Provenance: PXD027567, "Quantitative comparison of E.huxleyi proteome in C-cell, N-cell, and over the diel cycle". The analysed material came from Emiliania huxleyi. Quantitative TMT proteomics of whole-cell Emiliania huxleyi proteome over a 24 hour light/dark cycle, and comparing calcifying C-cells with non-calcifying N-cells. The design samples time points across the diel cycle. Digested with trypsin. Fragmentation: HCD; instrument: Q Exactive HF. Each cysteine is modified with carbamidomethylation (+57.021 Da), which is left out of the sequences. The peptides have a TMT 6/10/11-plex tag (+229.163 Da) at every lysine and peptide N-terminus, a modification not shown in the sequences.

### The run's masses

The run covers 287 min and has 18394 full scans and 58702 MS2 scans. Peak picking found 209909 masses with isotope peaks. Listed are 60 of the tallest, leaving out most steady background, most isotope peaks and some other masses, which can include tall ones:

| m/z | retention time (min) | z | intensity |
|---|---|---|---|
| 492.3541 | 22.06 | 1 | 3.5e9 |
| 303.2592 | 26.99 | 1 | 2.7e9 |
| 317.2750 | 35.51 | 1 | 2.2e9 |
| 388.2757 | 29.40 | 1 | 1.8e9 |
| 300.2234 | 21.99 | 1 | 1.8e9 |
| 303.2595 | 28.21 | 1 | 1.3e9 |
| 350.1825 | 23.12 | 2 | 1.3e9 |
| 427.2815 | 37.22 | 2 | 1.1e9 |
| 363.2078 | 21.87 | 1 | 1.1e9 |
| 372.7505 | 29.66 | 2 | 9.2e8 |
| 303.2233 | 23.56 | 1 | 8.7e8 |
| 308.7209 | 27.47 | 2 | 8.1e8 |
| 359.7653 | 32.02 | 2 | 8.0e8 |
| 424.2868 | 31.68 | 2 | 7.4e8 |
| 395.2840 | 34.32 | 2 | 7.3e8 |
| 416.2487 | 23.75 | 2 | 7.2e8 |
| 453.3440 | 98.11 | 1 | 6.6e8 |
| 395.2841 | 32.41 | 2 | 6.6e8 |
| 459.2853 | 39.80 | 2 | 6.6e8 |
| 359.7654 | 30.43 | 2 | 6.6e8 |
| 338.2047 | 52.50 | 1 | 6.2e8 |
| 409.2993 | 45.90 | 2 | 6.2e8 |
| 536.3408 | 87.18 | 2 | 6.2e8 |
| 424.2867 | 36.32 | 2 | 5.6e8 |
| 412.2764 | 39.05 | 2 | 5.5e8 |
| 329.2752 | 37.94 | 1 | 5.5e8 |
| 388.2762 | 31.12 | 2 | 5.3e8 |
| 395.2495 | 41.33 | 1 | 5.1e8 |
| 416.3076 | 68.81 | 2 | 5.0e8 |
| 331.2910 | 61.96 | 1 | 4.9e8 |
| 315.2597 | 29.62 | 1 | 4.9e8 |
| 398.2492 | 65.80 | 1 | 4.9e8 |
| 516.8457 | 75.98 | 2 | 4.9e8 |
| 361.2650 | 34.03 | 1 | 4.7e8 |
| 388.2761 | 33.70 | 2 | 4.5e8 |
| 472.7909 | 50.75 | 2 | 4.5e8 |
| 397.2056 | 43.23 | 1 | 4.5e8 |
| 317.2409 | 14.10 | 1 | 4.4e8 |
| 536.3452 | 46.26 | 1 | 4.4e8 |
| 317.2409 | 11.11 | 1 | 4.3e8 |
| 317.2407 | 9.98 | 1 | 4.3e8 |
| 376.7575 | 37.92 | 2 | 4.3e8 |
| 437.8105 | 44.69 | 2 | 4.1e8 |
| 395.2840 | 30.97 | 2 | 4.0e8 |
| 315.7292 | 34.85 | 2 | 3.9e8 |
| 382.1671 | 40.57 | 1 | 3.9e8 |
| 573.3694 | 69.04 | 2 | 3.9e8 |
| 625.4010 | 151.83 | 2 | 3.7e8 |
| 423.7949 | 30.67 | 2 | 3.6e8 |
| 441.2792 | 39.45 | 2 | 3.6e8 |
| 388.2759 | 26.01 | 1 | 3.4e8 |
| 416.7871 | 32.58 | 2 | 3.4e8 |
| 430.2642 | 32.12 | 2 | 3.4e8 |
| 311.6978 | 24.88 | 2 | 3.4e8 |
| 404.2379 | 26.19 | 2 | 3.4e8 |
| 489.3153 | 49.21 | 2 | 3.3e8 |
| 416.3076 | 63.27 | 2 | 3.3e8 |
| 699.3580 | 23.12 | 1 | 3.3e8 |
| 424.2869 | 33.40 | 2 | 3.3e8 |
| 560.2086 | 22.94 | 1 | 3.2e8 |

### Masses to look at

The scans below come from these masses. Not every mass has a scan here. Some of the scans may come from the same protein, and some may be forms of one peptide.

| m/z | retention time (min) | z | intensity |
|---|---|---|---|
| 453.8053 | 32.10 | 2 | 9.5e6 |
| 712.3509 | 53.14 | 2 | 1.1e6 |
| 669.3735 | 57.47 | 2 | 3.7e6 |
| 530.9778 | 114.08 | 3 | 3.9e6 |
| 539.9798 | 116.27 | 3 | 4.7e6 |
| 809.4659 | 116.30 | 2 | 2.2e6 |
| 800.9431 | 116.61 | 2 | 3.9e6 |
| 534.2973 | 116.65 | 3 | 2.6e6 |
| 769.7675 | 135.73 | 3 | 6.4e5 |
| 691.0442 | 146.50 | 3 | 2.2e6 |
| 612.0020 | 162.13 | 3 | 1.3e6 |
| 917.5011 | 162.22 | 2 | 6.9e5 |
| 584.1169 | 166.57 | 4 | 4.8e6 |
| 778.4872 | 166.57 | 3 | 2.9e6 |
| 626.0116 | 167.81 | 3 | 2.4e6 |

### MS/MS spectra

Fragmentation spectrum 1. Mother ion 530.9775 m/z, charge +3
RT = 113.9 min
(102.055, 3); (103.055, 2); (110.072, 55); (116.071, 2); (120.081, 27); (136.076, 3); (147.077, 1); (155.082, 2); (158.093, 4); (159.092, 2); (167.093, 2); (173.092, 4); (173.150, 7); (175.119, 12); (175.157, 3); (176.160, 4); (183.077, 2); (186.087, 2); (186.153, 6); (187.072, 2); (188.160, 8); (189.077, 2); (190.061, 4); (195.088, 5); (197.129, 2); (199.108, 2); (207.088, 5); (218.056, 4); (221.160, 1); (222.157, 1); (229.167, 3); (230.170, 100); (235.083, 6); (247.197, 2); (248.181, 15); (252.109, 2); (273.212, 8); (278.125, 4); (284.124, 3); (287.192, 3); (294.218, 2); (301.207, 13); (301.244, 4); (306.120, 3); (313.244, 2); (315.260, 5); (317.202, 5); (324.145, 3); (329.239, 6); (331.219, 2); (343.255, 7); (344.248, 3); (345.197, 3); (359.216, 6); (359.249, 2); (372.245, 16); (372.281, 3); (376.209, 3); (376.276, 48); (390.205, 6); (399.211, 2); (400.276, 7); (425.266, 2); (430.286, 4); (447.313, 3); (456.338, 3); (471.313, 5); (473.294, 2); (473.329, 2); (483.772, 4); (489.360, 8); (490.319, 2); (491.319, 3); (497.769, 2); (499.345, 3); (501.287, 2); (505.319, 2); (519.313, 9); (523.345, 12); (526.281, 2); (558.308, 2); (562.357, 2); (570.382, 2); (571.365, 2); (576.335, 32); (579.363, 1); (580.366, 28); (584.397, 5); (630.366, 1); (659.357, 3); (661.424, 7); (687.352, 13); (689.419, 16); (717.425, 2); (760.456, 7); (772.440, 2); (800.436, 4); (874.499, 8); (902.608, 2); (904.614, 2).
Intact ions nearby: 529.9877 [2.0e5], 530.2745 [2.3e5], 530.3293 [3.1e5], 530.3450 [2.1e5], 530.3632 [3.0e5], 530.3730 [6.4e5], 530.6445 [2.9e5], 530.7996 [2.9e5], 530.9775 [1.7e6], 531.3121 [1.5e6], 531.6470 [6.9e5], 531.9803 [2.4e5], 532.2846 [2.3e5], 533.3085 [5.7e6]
Top candidate: AAFGLANHGFK [firm]
Annotation:
376.276  y1
523.345  y2
580.366  y3
717.425  y4
359.216  y4 2+
301.207  b1
372.245  b2
519.313  b3
576.335  b4
689.419  b5
760.456  b6
874.499  b7
359.249  y1-NH3
562.357  y3-H2O
497.769  b8-NH3 2+
526.281  b9-NH3 2+
273.212  a1
344.248  a2
491.319  a3
661.424  a5
158.093  int AN-CO
167.093  int HG-CO
186.087  int AN
195.088  int HG
252.109  int NH
110.072  immonium H
120.081  immonium F
230.170  cleaved tag

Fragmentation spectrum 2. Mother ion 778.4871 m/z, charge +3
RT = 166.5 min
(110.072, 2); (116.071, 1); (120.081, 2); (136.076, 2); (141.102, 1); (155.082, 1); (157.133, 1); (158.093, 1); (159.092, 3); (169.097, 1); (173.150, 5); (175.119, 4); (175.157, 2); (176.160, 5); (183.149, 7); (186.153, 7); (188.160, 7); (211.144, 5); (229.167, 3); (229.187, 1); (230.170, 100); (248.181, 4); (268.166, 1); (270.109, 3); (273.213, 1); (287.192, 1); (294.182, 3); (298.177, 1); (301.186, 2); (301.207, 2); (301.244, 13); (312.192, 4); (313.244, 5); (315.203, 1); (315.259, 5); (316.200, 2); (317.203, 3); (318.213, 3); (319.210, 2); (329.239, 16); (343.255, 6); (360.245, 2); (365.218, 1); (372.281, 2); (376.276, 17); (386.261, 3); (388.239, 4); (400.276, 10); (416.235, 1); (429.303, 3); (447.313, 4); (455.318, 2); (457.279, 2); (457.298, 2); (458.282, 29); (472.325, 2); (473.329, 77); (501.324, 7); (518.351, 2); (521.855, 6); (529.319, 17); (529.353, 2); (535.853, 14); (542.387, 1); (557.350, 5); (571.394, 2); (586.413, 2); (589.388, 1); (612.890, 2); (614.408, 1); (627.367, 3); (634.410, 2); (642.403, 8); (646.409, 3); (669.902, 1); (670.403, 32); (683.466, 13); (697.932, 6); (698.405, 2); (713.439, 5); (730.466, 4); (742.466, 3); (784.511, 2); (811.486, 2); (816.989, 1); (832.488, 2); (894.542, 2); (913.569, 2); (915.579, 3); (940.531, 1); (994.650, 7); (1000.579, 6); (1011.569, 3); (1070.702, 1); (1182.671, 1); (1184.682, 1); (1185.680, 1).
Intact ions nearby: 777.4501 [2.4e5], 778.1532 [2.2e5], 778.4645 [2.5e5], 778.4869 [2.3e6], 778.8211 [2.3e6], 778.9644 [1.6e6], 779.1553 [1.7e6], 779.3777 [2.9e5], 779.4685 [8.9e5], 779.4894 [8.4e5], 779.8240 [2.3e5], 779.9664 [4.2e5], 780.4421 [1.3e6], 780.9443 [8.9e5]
Top candidate: VAEIAKPGDPLTPLPK [firm]
Annotation:
376.276  y1
473.329  y2
586.413  y3
683.466  y4
784.511  y5
994.650  y7
329.239  b1
400.276  b2
529.319  b3
642.403  b4
713.439  b5
1070.702  b6
535.853  b6 2+
612.890  b8 2+
670.403  b9 2+
455.318  y2-H2O
816.989  b12-H2O 2+
301.244  a1
372.281  a2
501.324  a3
614.408  a4
155.082  int PG
183.149  int PL-CO
211.144  int PL
270.109  int PGD
294.182  int PLT-H2O
312.192  int PLT
429.303  int AK
542.387  int IAK
627.367  int KPGD
230.170  cleaved tag
Likely co-fragmented peptide: LDVPAWGAAAK [z=2] - y2 447.313, b2 458.282, y3 518.351, b3 557.350, y4 589.388, y5 646.409, y6 832.488, y8 1000.579

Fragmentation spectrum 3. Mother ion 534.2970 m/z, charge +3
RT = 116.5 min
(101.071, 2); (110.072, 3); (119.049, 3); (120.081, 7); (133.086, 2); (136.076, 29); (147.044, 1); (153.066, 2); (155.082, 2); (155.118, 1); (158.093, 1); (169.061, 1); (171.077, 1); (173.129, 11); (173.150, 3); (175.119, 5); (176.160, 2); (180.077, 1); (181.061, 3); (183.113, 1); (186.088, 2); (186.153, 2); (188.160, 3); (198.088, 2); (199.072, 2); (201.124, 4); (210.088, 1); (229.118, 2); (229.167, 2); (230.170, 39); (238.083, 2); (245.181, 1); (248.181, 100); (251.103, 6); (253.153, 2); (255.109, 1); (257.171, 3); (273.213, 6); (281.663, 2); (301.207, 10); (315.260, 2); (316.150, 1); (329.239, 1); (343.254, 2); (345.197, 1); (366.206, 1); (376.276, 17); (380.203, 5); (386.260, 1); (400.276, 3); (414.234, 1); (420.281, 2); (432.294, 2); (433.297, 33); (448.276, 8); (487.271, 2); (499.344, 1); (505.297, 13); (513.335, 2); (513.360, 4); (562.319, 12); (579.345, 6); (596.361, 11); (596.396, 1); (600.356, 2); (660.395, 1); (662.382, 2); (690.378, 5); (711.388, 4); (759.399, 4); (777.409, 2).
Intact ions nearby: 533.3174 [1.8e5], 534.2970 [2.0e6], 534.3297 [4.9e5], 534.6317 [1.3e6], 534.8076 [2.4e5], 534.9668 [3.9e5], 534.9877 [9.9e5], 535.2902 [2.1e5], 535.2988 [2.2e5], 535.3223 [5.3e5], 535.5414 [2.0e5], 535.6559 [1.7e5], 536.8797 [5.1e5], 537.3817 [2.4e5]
Top candidate: AFGGQSLDYGK [firm]
Annotation:
376.276  y1
433.297  y2
596.361  y3
711.388  y4
301.207  b1
448.276  b2
505.297  b3
562.319  b4
690.378  b5
777.409  b6
759.399  b6-H2O
273.213  a1
420.281  a2
662.382  a5
316.150  int SLD
101.071  immonium Q
120.081  immonium F
136.076  immonium Y
230.170  cleaved tag

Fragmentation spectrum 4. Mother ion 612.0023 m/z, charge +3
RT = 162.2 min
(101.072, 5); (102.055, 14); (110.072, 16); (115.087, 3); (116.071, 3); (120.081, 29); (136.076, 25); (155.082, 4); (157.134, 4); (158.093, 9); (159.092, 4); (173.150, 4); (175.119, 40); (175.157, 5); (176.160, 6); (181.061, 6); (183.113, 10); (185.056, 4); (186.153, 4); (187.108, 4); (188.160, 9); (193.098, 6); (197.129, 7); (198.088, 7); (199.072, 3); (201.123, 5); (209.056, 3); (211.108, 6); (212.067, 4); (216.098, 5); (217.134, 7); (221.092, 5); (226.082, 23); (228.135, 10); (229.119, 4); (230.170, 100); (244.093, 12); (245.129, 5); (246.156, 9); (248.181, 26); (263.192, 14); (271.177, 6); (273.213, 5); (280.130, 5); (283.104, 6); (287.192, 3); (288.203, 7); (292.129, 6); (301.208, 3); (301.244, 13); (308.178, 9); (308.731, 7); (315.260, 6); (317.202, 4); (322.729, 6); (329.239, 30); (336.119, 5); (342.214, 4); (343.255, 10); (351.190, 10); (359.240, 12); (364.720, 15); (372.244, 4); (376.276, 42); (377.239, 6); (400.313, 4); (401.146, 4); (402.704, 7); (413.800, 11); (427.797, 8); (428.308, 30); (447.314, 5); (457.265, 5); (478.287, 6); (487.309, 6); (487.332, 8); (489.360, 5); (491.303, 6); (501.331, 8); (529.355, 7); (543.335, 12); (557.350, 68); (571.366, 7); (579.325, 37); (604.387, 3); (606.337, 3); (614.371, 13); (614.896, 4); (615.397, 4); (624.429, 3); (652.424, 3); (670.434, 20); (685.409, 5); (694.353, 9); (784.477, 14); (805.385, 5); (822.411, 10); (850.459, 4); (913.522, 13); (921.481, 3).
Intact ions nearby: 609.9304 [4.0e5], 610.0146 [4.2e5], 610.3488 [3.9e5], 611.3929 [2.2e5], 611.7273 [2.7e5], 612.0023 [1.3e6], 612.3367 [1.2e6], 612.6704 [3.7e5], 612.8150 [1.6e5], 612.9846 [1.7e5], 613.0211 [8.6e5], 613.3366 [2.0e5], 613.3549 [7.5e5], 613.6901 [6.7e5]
Top candidate: VVELNEVQDGYALR [firm]
Annotation:
175.119  y1
288.203  y2
359.240  y3
579.325  y5
694.353  y6
822.411  y7
921.481  y8
329.239  b1
428.308  b2
557.350  b3
670.434  b4
784.477  b5
913.522  b6
158.093  y1-NH3
271.177  y2-NH3
342.214  y3-NH3
805.385  y7-NH3
402.704  y7-H2O 2+
652.424  b4-H2O
301.244  a1
400.313  a2
529.355  a3
292.129  int GYA
336.119  int DGY
101.072  immonium Q
102.055  immonium E
136.076  immonium Y
230.170  cleaved tag

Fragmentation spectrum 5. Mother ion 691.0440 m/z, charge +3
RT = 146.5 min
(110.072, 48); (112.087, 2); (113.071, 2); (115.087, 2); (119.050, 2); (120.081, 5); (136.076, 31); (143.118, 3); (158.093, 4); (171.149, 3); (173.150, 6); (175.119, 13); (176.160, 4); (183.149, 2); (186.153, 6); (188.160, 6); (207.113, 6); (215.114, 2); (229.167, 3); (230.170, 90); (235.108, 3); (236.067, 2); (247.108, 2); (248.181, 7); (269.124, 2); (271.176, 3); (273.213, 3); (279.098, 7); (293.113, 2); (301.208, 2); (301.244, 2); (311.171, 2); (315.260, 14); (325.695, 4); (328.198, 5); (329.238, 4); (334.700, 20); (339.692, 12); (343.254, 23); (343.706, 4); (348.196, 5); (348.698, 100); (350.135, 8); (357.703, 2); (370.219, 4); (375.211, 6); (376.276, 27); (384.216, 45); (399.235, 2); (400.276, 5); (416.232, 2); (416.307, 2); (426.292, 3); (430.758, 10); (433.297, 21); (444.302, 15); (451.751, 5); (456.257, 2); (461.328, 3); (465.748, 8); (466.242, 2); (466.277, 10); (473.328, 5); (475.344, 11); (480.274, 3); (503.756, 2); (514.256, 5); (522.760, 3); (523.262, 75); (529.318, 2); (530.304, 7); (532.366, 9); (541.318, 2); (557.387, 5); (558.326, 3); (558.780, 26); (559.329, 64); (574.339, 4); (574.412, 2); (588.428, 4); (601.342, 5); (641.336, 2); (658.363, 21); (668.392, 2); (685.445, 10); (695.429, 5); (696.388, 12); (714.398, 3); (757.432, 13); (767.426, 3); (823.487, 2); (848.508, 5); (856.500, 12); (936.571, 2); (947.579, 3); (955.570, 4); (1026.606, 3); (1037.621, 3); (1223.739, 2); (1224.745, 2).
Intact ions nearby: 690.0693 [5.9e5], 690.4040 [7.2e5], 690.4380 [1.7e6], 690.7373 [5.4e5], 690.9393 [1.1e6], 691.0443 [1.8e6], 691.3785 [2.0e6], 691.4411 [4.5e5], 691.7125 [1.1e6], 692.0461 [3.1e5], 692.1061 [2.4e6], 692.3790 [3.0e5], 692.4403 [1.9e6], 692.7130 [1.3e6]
Top candidate: ITDHAYDAVVVGAGGAGLR [firm]
Annotation:
175.119  y1
530.304  y6
601.342  y7
658.363  y8
757.432  y9
856.500  y10
955.570  y11
1026.606  y12
343.254  b1
444.302  b2
559.329  b3
696.388  b4
348.698  b4 2+
767.426  b5
384.216  b5 2+
465.748  b6 2+
523.262  b7 2+
558.780  b8 2+
158.093  y1-NH3
271.176  y2-NH3
328.198  y3-NH3
399.235  y4-NH3
456.257  y5-NH3
641.336  y8-NH3
426.292  b2-H2O
541.318  b3-H2O
339.692  b4-H2O 2+
375.211  b5-H2O 2+
514.256  b7-H2O 2+
315.260  a1
416.307  a2
668.392  a4
207.113  int AY-CO
235.108  int AY
279.098  int YD
350.135  int AYD
110.072  immonium H
112.087  immonium R-NH3
136.076  immonium Y
230.170  cleaved tag

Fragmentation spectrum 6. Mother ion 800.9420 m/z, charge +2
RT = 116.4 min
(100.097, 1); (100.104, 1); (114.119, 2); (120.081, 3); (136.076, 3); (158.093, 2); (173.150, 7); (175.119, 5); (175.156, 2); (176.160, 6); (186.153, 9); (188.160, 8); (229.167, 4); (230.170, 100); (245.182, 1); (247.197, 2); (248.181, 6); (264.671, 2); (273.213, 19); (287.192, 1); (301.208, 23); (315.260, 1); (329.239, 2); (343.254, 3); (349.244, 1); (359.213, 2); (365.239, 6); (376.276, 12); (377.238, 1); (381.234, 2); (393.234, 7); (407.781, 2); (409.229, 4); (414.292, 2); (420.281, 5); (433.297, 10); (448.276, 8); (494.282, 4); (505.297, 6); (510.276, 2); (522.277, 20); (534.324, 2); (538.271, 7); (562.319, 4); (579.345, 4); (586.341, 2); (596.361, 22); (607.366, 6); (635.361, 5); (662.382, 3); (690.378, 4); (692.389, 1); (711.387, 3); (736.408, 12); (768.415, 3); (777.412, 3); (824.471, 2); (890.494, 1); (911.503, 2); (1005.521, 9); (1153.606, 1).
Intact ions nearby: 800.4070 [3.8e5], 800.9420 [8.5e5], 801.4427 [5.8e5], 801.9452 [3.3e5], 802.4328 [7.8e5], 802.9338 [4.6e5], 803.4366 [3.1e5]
Same neutral mass as scan 3, at another charge and at about the same time. Shared peaks include that scan's b3, b4, b5, b6, y1, y2, y3 and y4.
Top candidate: AFGGQSLDYGK [firm]
Annotation:
376.276  y1
433.297  y2
596.361  y3
711.387  y4
824.471  y5
911.503  y6
1153.606  y9
301.208  b1
448.276  b2
505.297  b3
562.319  b4
690.378  b5
777.412  b6
890.494  b7
1005.521  b8
273.213  a1
420.281  a2
534.324  a4
662.382  a5
120.081  immonium F
136.076  immonium Y
230.170  cleaved tag

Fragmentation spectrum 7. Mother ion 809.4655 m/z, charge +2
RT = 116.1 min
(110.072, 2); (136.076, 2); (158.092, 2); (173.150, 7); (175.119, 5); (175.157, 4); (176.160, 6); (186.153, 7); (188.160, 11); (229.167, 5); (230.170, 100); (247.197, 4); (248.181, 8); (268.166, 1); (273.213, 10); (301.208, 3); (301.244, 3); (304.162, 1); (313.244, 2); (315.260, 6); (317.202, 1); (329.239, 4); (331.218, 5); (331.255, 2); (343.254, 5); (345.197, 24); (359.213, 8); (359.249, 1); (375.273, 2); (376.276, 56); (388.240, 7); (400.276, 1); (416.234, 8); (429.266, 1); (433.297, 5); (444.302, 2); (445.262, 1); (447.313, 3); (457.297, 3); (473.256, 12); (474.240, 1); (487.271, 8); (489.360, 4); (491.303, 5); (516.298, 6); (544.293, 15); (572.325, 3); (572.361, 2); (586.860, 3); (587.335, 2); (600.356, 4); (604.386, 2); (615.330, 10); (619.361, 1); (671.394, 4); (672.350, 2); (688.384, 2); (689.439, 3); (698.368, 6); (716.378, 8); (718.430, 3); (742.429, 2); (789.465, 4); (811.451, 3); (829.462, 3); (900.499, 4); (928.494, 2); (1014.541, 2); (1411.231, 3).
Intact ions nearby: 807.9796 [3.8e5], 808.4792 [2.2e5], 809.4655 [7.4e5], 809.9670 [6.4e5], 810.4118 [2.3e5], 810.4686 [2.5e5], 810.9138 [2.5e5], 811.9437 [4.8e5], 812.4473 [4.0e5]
Top candidate: DAGAATIANLDK [firm]
Annotation:
376.276  y1
491.303  y2
604.386  y3
718.430  y4
789.465  y5
345.197  b1
416.234  b2
473.256  b3
544.293  b4
615.330  b5
716.378  b6
829.462  b7
900.499  b8
1014.541  b9
359.249  y1-NH3
698.368  b6-H2O
811.451  b7-H2O
317.202  a1
388.240  a2
445.262  a3
516.298  a4
587.335  a5
688.384  a6
230.170  cleaved tag

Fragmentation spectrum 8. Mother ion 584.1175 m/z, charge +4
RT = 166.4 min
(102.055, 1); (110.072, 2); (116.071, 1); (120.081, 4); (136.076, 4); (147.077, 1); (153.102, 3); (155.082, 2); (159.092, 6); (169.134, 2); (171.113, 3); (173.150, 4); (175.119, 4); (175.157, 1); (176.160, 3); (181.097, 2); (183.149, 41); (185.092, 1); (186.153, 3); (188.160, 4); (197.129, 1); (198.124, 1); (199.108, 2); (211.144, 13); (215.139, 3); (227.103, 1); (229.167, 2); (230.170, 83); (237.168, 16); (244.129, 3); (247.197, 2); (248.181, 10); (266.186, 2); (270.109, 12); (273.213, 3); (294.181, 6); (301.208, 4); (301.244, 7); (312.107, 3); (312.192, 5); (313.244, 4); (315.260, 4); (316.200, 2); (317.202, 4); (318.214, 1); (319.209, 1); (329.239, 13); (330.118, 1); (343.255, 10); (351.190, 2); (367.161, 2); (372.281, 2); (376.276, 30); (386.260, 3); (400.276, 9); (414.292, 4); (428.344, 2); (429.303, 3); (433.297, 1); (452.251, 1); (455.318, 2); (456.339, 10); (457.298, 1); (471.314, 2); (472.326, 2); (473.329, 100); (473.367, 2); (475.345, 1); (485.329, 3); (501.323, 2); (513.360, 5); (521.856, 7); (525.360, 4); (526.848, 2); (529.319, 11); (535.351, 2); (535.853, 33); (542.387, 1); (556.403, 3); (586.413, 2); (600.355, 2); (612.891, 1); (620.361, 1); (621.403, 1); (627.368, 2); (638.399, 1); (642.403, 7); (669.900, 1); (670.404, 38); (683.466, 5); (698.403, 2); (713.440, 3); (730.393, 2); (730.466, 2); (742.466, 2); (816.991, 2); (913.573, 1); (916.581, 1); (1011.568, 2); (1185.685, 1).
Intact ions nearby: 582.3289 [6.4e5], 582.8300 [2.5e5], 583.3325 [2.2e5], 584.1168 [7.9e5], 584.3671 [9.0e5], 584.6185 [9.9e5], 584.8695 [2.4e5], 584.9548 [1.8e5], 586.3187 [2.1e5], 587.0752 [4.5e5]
The same neutral mass as scan 2, in a different charge state and at about the same time. Recurring here: that scan's b5, b6 2+, b8 2+, b9 2+, y1, y2, y3 and y4.
Top candidate: VAEIAKPGDPLTPLPK [firm]
Annotation:
376.276  y1
473.329  y2
237.168  y2 2+
586.413  y3
683.466  y4
329.239  b1
400.276  b2
529.319  b3
642.403  b4
713.440  b5
535.853  b6 2+
612.891  b8 2+
670.404  b9 2+
455.318  y2-H2O
526.848  b6-H2O 2+
816.991  b12-H2O 2+
301.244  a1
372.281  a2
501.323  a3
155.082  int PG
171.113  int TP-CO
181.097  int TP-H2O
183.149  int PL-CO
197.129  int LT-H2O
199.108  int TP
211.144  int PL
215.139  int LT
270.109  int PGD
294.181  int PLT-H2O
312.192  int PLT
367.161  int PGDP
429.303  int AK
542.387  int IAK
627.368  int KPGD
102.055  immonium E
230.170  cleaved tag

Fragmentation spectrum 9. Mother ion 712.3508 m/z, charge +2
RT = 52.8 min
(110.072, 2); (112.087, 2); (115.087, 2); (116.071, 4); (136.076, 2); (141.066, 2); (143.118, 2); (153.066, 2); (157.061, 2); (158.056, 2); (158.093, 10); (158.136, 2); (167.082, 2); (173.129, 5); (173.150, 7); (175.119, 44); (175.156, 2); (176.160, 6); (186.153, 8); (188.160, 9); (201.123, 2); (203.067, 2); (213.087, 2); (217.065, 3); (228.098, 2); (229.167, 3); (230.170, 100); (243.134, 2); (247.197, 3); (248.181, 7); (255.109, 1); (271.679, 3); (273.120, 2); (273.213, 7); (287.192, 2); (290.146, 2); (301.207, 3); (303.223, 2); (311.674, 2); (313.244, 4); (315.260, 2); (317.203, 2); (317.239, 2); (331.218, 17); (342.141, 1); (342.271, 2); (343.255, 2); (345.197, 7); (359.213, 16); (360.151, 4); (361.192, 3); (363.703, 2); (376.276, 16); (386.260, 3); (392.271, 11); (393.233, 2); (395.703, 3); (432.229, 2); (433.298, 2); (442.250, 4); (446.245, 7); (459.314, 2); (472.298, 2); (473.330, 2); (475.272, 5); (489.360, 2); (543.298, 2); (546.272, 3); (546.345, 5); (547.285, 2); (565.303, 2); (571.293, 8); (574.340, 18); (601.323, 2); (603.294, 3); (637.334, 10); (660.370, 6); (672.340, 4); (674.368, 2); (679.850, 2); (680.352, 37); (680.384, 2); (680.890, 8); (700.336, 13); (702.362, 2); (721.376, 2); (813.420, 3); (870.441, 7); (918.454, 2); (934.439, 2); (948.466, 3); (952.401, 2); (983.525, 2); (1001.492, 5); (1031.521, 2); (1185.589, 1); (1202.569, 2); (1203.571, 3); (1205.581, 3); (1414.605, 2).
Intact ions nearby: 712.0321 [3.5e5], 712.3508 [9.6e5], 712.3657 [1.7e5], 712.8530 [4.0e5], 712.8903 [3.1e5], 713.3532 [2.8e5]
Top candidate: EM(+15.99)EEIGISDR [good]
Annotation:
175.119  y1
290.146  y2
547.285  y5
660.370  y6
918.454  y8
359.213  b1
934.439  b6
158.093  y1-NH3
273.120  y2-NH3
360.151  y3-NH3
1001.492  y9-CH4SO
442.250  b2-CH4SO
571.293  b3-CH4SO
700.336  b4-CH4SO
813.420  b5-CH4SO
870.441  b6-CH4SO
983.525  b7-CH4SO
1185.589  b9-CH4SO
331.218  a1
680.352  precursor-CH4SO 2+
112.087  immonium R-NH3
230.170  cleaved tag

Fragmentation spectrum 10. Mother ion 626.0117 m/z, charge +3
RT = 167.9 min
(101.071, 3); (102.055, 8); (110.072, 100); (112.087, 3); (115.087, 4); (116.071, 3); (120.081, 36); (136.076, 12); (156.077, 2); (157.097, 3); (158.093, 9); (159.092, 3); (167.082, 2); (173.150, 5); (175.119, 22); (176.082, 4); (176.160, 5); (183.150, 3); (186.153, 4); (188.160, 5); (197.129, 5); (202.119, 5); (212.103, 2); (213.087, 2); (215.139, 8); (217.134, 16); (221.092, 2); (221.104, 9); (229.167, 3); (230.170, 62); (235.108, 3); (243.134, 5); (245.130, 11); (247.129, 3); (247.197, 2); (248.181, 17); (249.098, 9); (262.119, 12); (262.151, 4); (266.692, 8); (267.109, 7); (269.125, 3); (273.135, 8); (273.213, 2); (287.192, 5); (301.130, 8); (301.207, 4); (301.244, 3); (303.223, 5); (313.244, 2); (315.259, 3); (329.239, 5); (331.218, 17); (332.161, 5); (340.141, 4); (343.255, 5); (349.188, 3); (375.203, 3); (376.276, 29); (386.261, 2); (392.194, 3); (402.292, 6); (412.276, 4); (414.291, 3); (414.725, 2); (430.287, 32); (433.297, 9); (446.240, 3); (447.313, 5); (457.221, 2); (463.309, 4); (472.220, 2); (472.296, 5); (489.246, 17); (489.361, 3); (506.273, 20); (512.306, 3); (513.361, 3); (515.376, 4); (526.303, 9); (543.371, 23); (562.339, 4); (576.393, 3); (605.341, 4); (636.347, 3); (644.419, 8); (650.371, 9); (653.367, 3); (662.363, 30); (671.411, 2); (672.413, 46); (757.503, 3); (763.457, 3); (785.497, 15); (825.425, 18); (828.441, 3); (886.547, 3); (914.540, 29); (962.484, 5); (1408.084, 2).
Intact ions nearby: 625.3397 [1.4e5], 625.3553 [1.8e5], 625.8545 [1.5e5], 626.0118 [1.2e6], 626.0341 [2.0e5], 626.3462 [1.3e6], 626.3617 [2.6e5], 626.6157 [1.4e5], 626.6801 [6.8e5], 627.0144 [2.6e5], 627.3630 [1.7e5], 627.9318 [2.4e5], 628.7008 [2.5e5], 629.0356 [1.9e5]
Top candidate: TVIELEHYGVPFSR [firm]
Annotation:
175.119  y1
262.151  y2
506.273  y4
605.341  y5
662.363  y6
825.425  y7
962.484  y8
331.218  b1
430.287  b2
543.371  b3
672.413  b4
785.497  b5
914.540  b6
526.303  b7 2+
636.347  b9 2+
158.093  y1-NH3
392.194  y3-NH3
489.246  y4-NH3
245.130  y4-NH3 2+
412.276  b2-H2O
303.223  a1
402.292  a2
515.376  a3
644.419  a4
757.503  a5
886.547  a6
157.097  int GV
197.129  int VP
215.139  int IE-CO
221.092  int YG
235.108  int FS
243.134  int IE
249.098  int EH-H2O
267.109  int EH
273.135  int HY-CO
301.130  int HY
332.161  int PFS
457.221  int HYGV
102.055  immonium E
110.072  immonium H
112.087  immonium R-NH3
120.081  immonium F
136.076  immonium Y
230.170  cleaved tag

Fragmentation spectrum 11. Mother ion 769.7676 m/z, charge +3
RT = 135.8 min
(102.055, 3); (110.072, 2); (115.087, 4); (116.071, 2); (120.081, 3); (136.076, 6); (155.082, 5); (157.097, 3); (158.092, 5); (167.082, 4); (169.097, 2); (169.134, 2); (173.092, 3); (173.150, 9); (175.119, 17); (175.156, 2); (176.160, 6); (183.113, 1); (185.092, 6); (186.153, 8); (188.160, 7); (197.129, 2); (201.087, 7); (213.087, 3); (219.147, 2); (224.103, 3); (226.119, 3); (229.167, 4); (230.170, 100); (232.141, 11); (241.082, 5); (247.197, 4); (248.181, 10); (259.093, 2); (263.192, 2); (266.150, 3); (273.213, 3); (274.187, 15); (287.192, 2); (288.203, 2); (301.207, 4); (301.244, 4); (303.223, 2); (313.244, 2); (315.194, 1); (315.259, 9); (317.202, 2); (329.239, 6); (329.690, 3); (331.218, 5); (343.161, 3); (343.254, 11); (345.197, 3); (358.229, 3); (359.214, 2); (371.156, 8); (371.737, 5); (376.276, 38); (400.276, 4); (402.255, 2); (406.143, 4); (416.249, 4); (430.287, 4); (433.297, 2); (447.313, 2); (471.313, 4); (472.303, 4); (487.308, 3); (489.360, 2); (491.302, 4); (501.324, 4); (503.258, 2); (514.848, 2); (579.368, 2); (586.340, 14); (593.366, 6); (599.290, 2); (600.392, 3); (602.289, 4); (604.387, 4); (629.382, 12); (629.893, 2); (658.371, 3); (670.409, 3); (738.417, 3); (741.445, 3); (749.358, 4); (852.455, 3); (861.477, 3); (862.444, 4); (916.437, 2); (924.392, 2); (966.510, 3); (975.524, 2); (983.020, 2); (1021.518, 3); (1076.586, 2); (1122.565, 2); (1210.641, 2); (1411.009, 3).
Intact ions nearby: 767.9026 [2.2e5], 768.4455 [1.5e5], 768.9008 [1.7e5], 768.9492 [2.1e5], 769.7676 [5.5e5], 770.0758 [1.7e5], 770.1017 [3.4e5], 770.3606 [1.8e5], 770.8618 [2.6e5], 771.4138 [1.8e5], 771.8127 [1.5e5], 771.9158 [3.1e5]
Top candidate: IQDKLETGCAEIDK [firm]
Annotation:
376.276  y1
491.302  y2
604.387  y3
1021.518  y7
1122.565  y8
861.477  y11 2+
983.020  y13 2+
343.254  b1
471.313  b2
586.340  b3
472.303  b4 2+
593.366  b6 2+
852.455  b11 2+
966.510  b13 2+
315.259  a1
600.392  int KLE
102.055  immonium E
230.170  cleaved tag

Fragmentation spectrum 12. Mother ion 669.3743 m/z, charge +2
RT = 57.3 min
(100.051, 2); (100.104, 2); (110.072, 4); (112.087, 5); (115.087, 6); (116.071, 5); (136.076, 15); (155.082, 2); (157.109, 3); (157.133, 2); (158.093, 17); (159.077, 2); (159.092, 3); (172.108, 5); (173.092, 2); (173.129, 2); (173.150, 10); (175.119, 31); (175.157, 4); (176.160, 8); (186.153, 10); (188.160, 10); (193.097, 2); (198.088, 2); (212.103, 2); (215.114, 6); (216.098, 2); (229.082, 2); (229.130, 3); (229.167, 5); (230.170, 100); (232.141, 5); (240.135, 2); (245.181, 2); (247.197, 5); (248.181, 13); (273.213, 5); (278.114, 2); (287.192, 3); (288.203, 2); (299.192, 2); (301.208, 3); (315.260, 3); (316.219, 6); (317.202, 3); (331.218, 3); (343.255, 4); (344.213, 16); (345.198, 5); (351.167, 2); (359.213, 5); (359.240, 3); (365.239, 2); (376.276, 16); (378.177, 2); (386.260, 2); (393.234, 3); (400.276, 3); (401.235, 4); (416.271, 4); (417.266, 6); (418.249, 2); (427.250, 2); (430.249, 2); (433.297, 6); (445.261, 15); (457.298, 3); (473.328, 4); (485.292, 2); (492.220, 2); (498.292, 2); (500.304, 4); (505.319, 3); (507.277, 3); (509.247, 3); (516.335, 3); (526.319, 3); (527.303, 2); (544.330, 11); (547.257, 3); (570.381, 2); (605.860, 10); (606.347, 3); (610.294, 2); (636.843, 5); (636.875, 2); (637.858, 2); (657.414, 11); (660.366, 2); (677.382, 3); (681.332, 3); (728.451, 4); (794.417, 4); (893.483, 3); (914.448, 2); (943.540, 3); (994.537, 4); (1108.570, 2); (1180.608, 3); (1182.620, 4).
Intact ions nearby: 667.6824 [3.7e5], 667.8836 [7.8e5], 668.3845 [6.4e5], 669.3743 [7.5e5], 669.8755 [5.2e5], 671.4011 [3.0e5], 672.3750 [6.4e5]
Top candidate: NTVLATGGYGR [firm]
Annotation:
175.119  y1
232.141  y2
509.247  y5
610.294  y6
681.332  y7
794.417  y8
893.483  y9
994.537  y10
344.213  b1
445.261  b2
544.330  b3
657.414  b4
728.451  b5
943.540  b8
157.109  y1-H2O
158.093  y1-NH3
215.114  y2-NH3
378.177  y3-NH3
492.220  y5-NH3
427.250  b2-H2O
526.319  b3-H2O
527.303  b3-NH3
316.219  a1
417.266  a2
516.335  a3
660.366  precursor-H2O 2+
198.088  int TGG-H2O
216.098  int TGG
278.114  int GGY
112.087  immonium R-NH3
136.076  immonium Y
230.170  cleaved tag

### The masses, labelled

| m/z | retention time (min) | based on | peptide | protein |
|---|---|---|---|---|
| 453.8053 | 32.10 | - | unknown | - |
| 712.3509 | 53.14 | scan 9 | EM(+15.99)EEIGISDR | succinate dehydrogenase (R1EUN2) |
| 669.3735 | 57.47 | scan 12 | NTVLATGGYGR | succinate dehydrogenase (R1EUN2) |
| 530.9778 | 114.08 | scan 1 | AAFGLANHGFK | succinate dehydrogenase (R1EUN2) |
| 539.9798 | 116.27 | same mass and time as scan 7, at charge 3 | DAGAATIANLDK | succinate dehydrogenase (R1EUN2) |
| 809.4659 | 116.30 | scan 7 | DAGAATIANLDK | succinate dehydrogenase (R1EUN2) |
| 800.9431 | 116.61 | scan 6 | AFGGQSLDYGK | succinate dehydrogenase (R1EUN2) |
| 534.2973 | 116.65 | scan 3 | AFGGQSLDYGK | succinate dehydrogenase (R1EUN2) |
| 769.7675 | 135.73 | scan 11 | IQDKLETGCAEIDK | succinate dehydrogenase (R1EUN2) |
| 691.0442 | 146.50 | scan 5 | ITDHAYDAVVVGAGGAGLR | succinate dehydrogenase (R1EUN2) |
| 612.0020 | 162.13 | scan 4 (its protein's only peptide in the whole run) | VVELNEVQDGYALR | Glutaredoxin domain-containing protein (R1FS91) (rests on one peptide) |
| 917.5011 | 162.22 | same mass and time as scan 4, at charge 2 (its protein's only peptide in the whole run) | VVELNEVQDGYALR | Glutaredoxin domain-containing protein (R1FS91) (rests on one peptide) |
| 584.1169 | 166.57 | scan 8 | VAEIAKPGDPLTPLPK | succinate dehydrogenase (R1EUN2) |
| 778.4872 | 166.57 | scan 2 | VAEIAKPGDPLTPLPK | succinate dehydrogenase (R1EUN2) |
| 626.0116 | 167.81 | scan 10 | TVIELEHYGVPFSR | succinate dehydrogenase (R1EUN2) |

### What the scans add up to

- Scans 1, 2, 3, 5, 6, 7, 8, 9, 10, 11 and 12: 9 peptides of succinate dehydrogenase (EMIHUDRAFT_450514, R1EUN2). These scans cover residues 27-56, 119-132, 142-152, 246-256, 439-466, 496-509 and 513-522 of its 615 residues.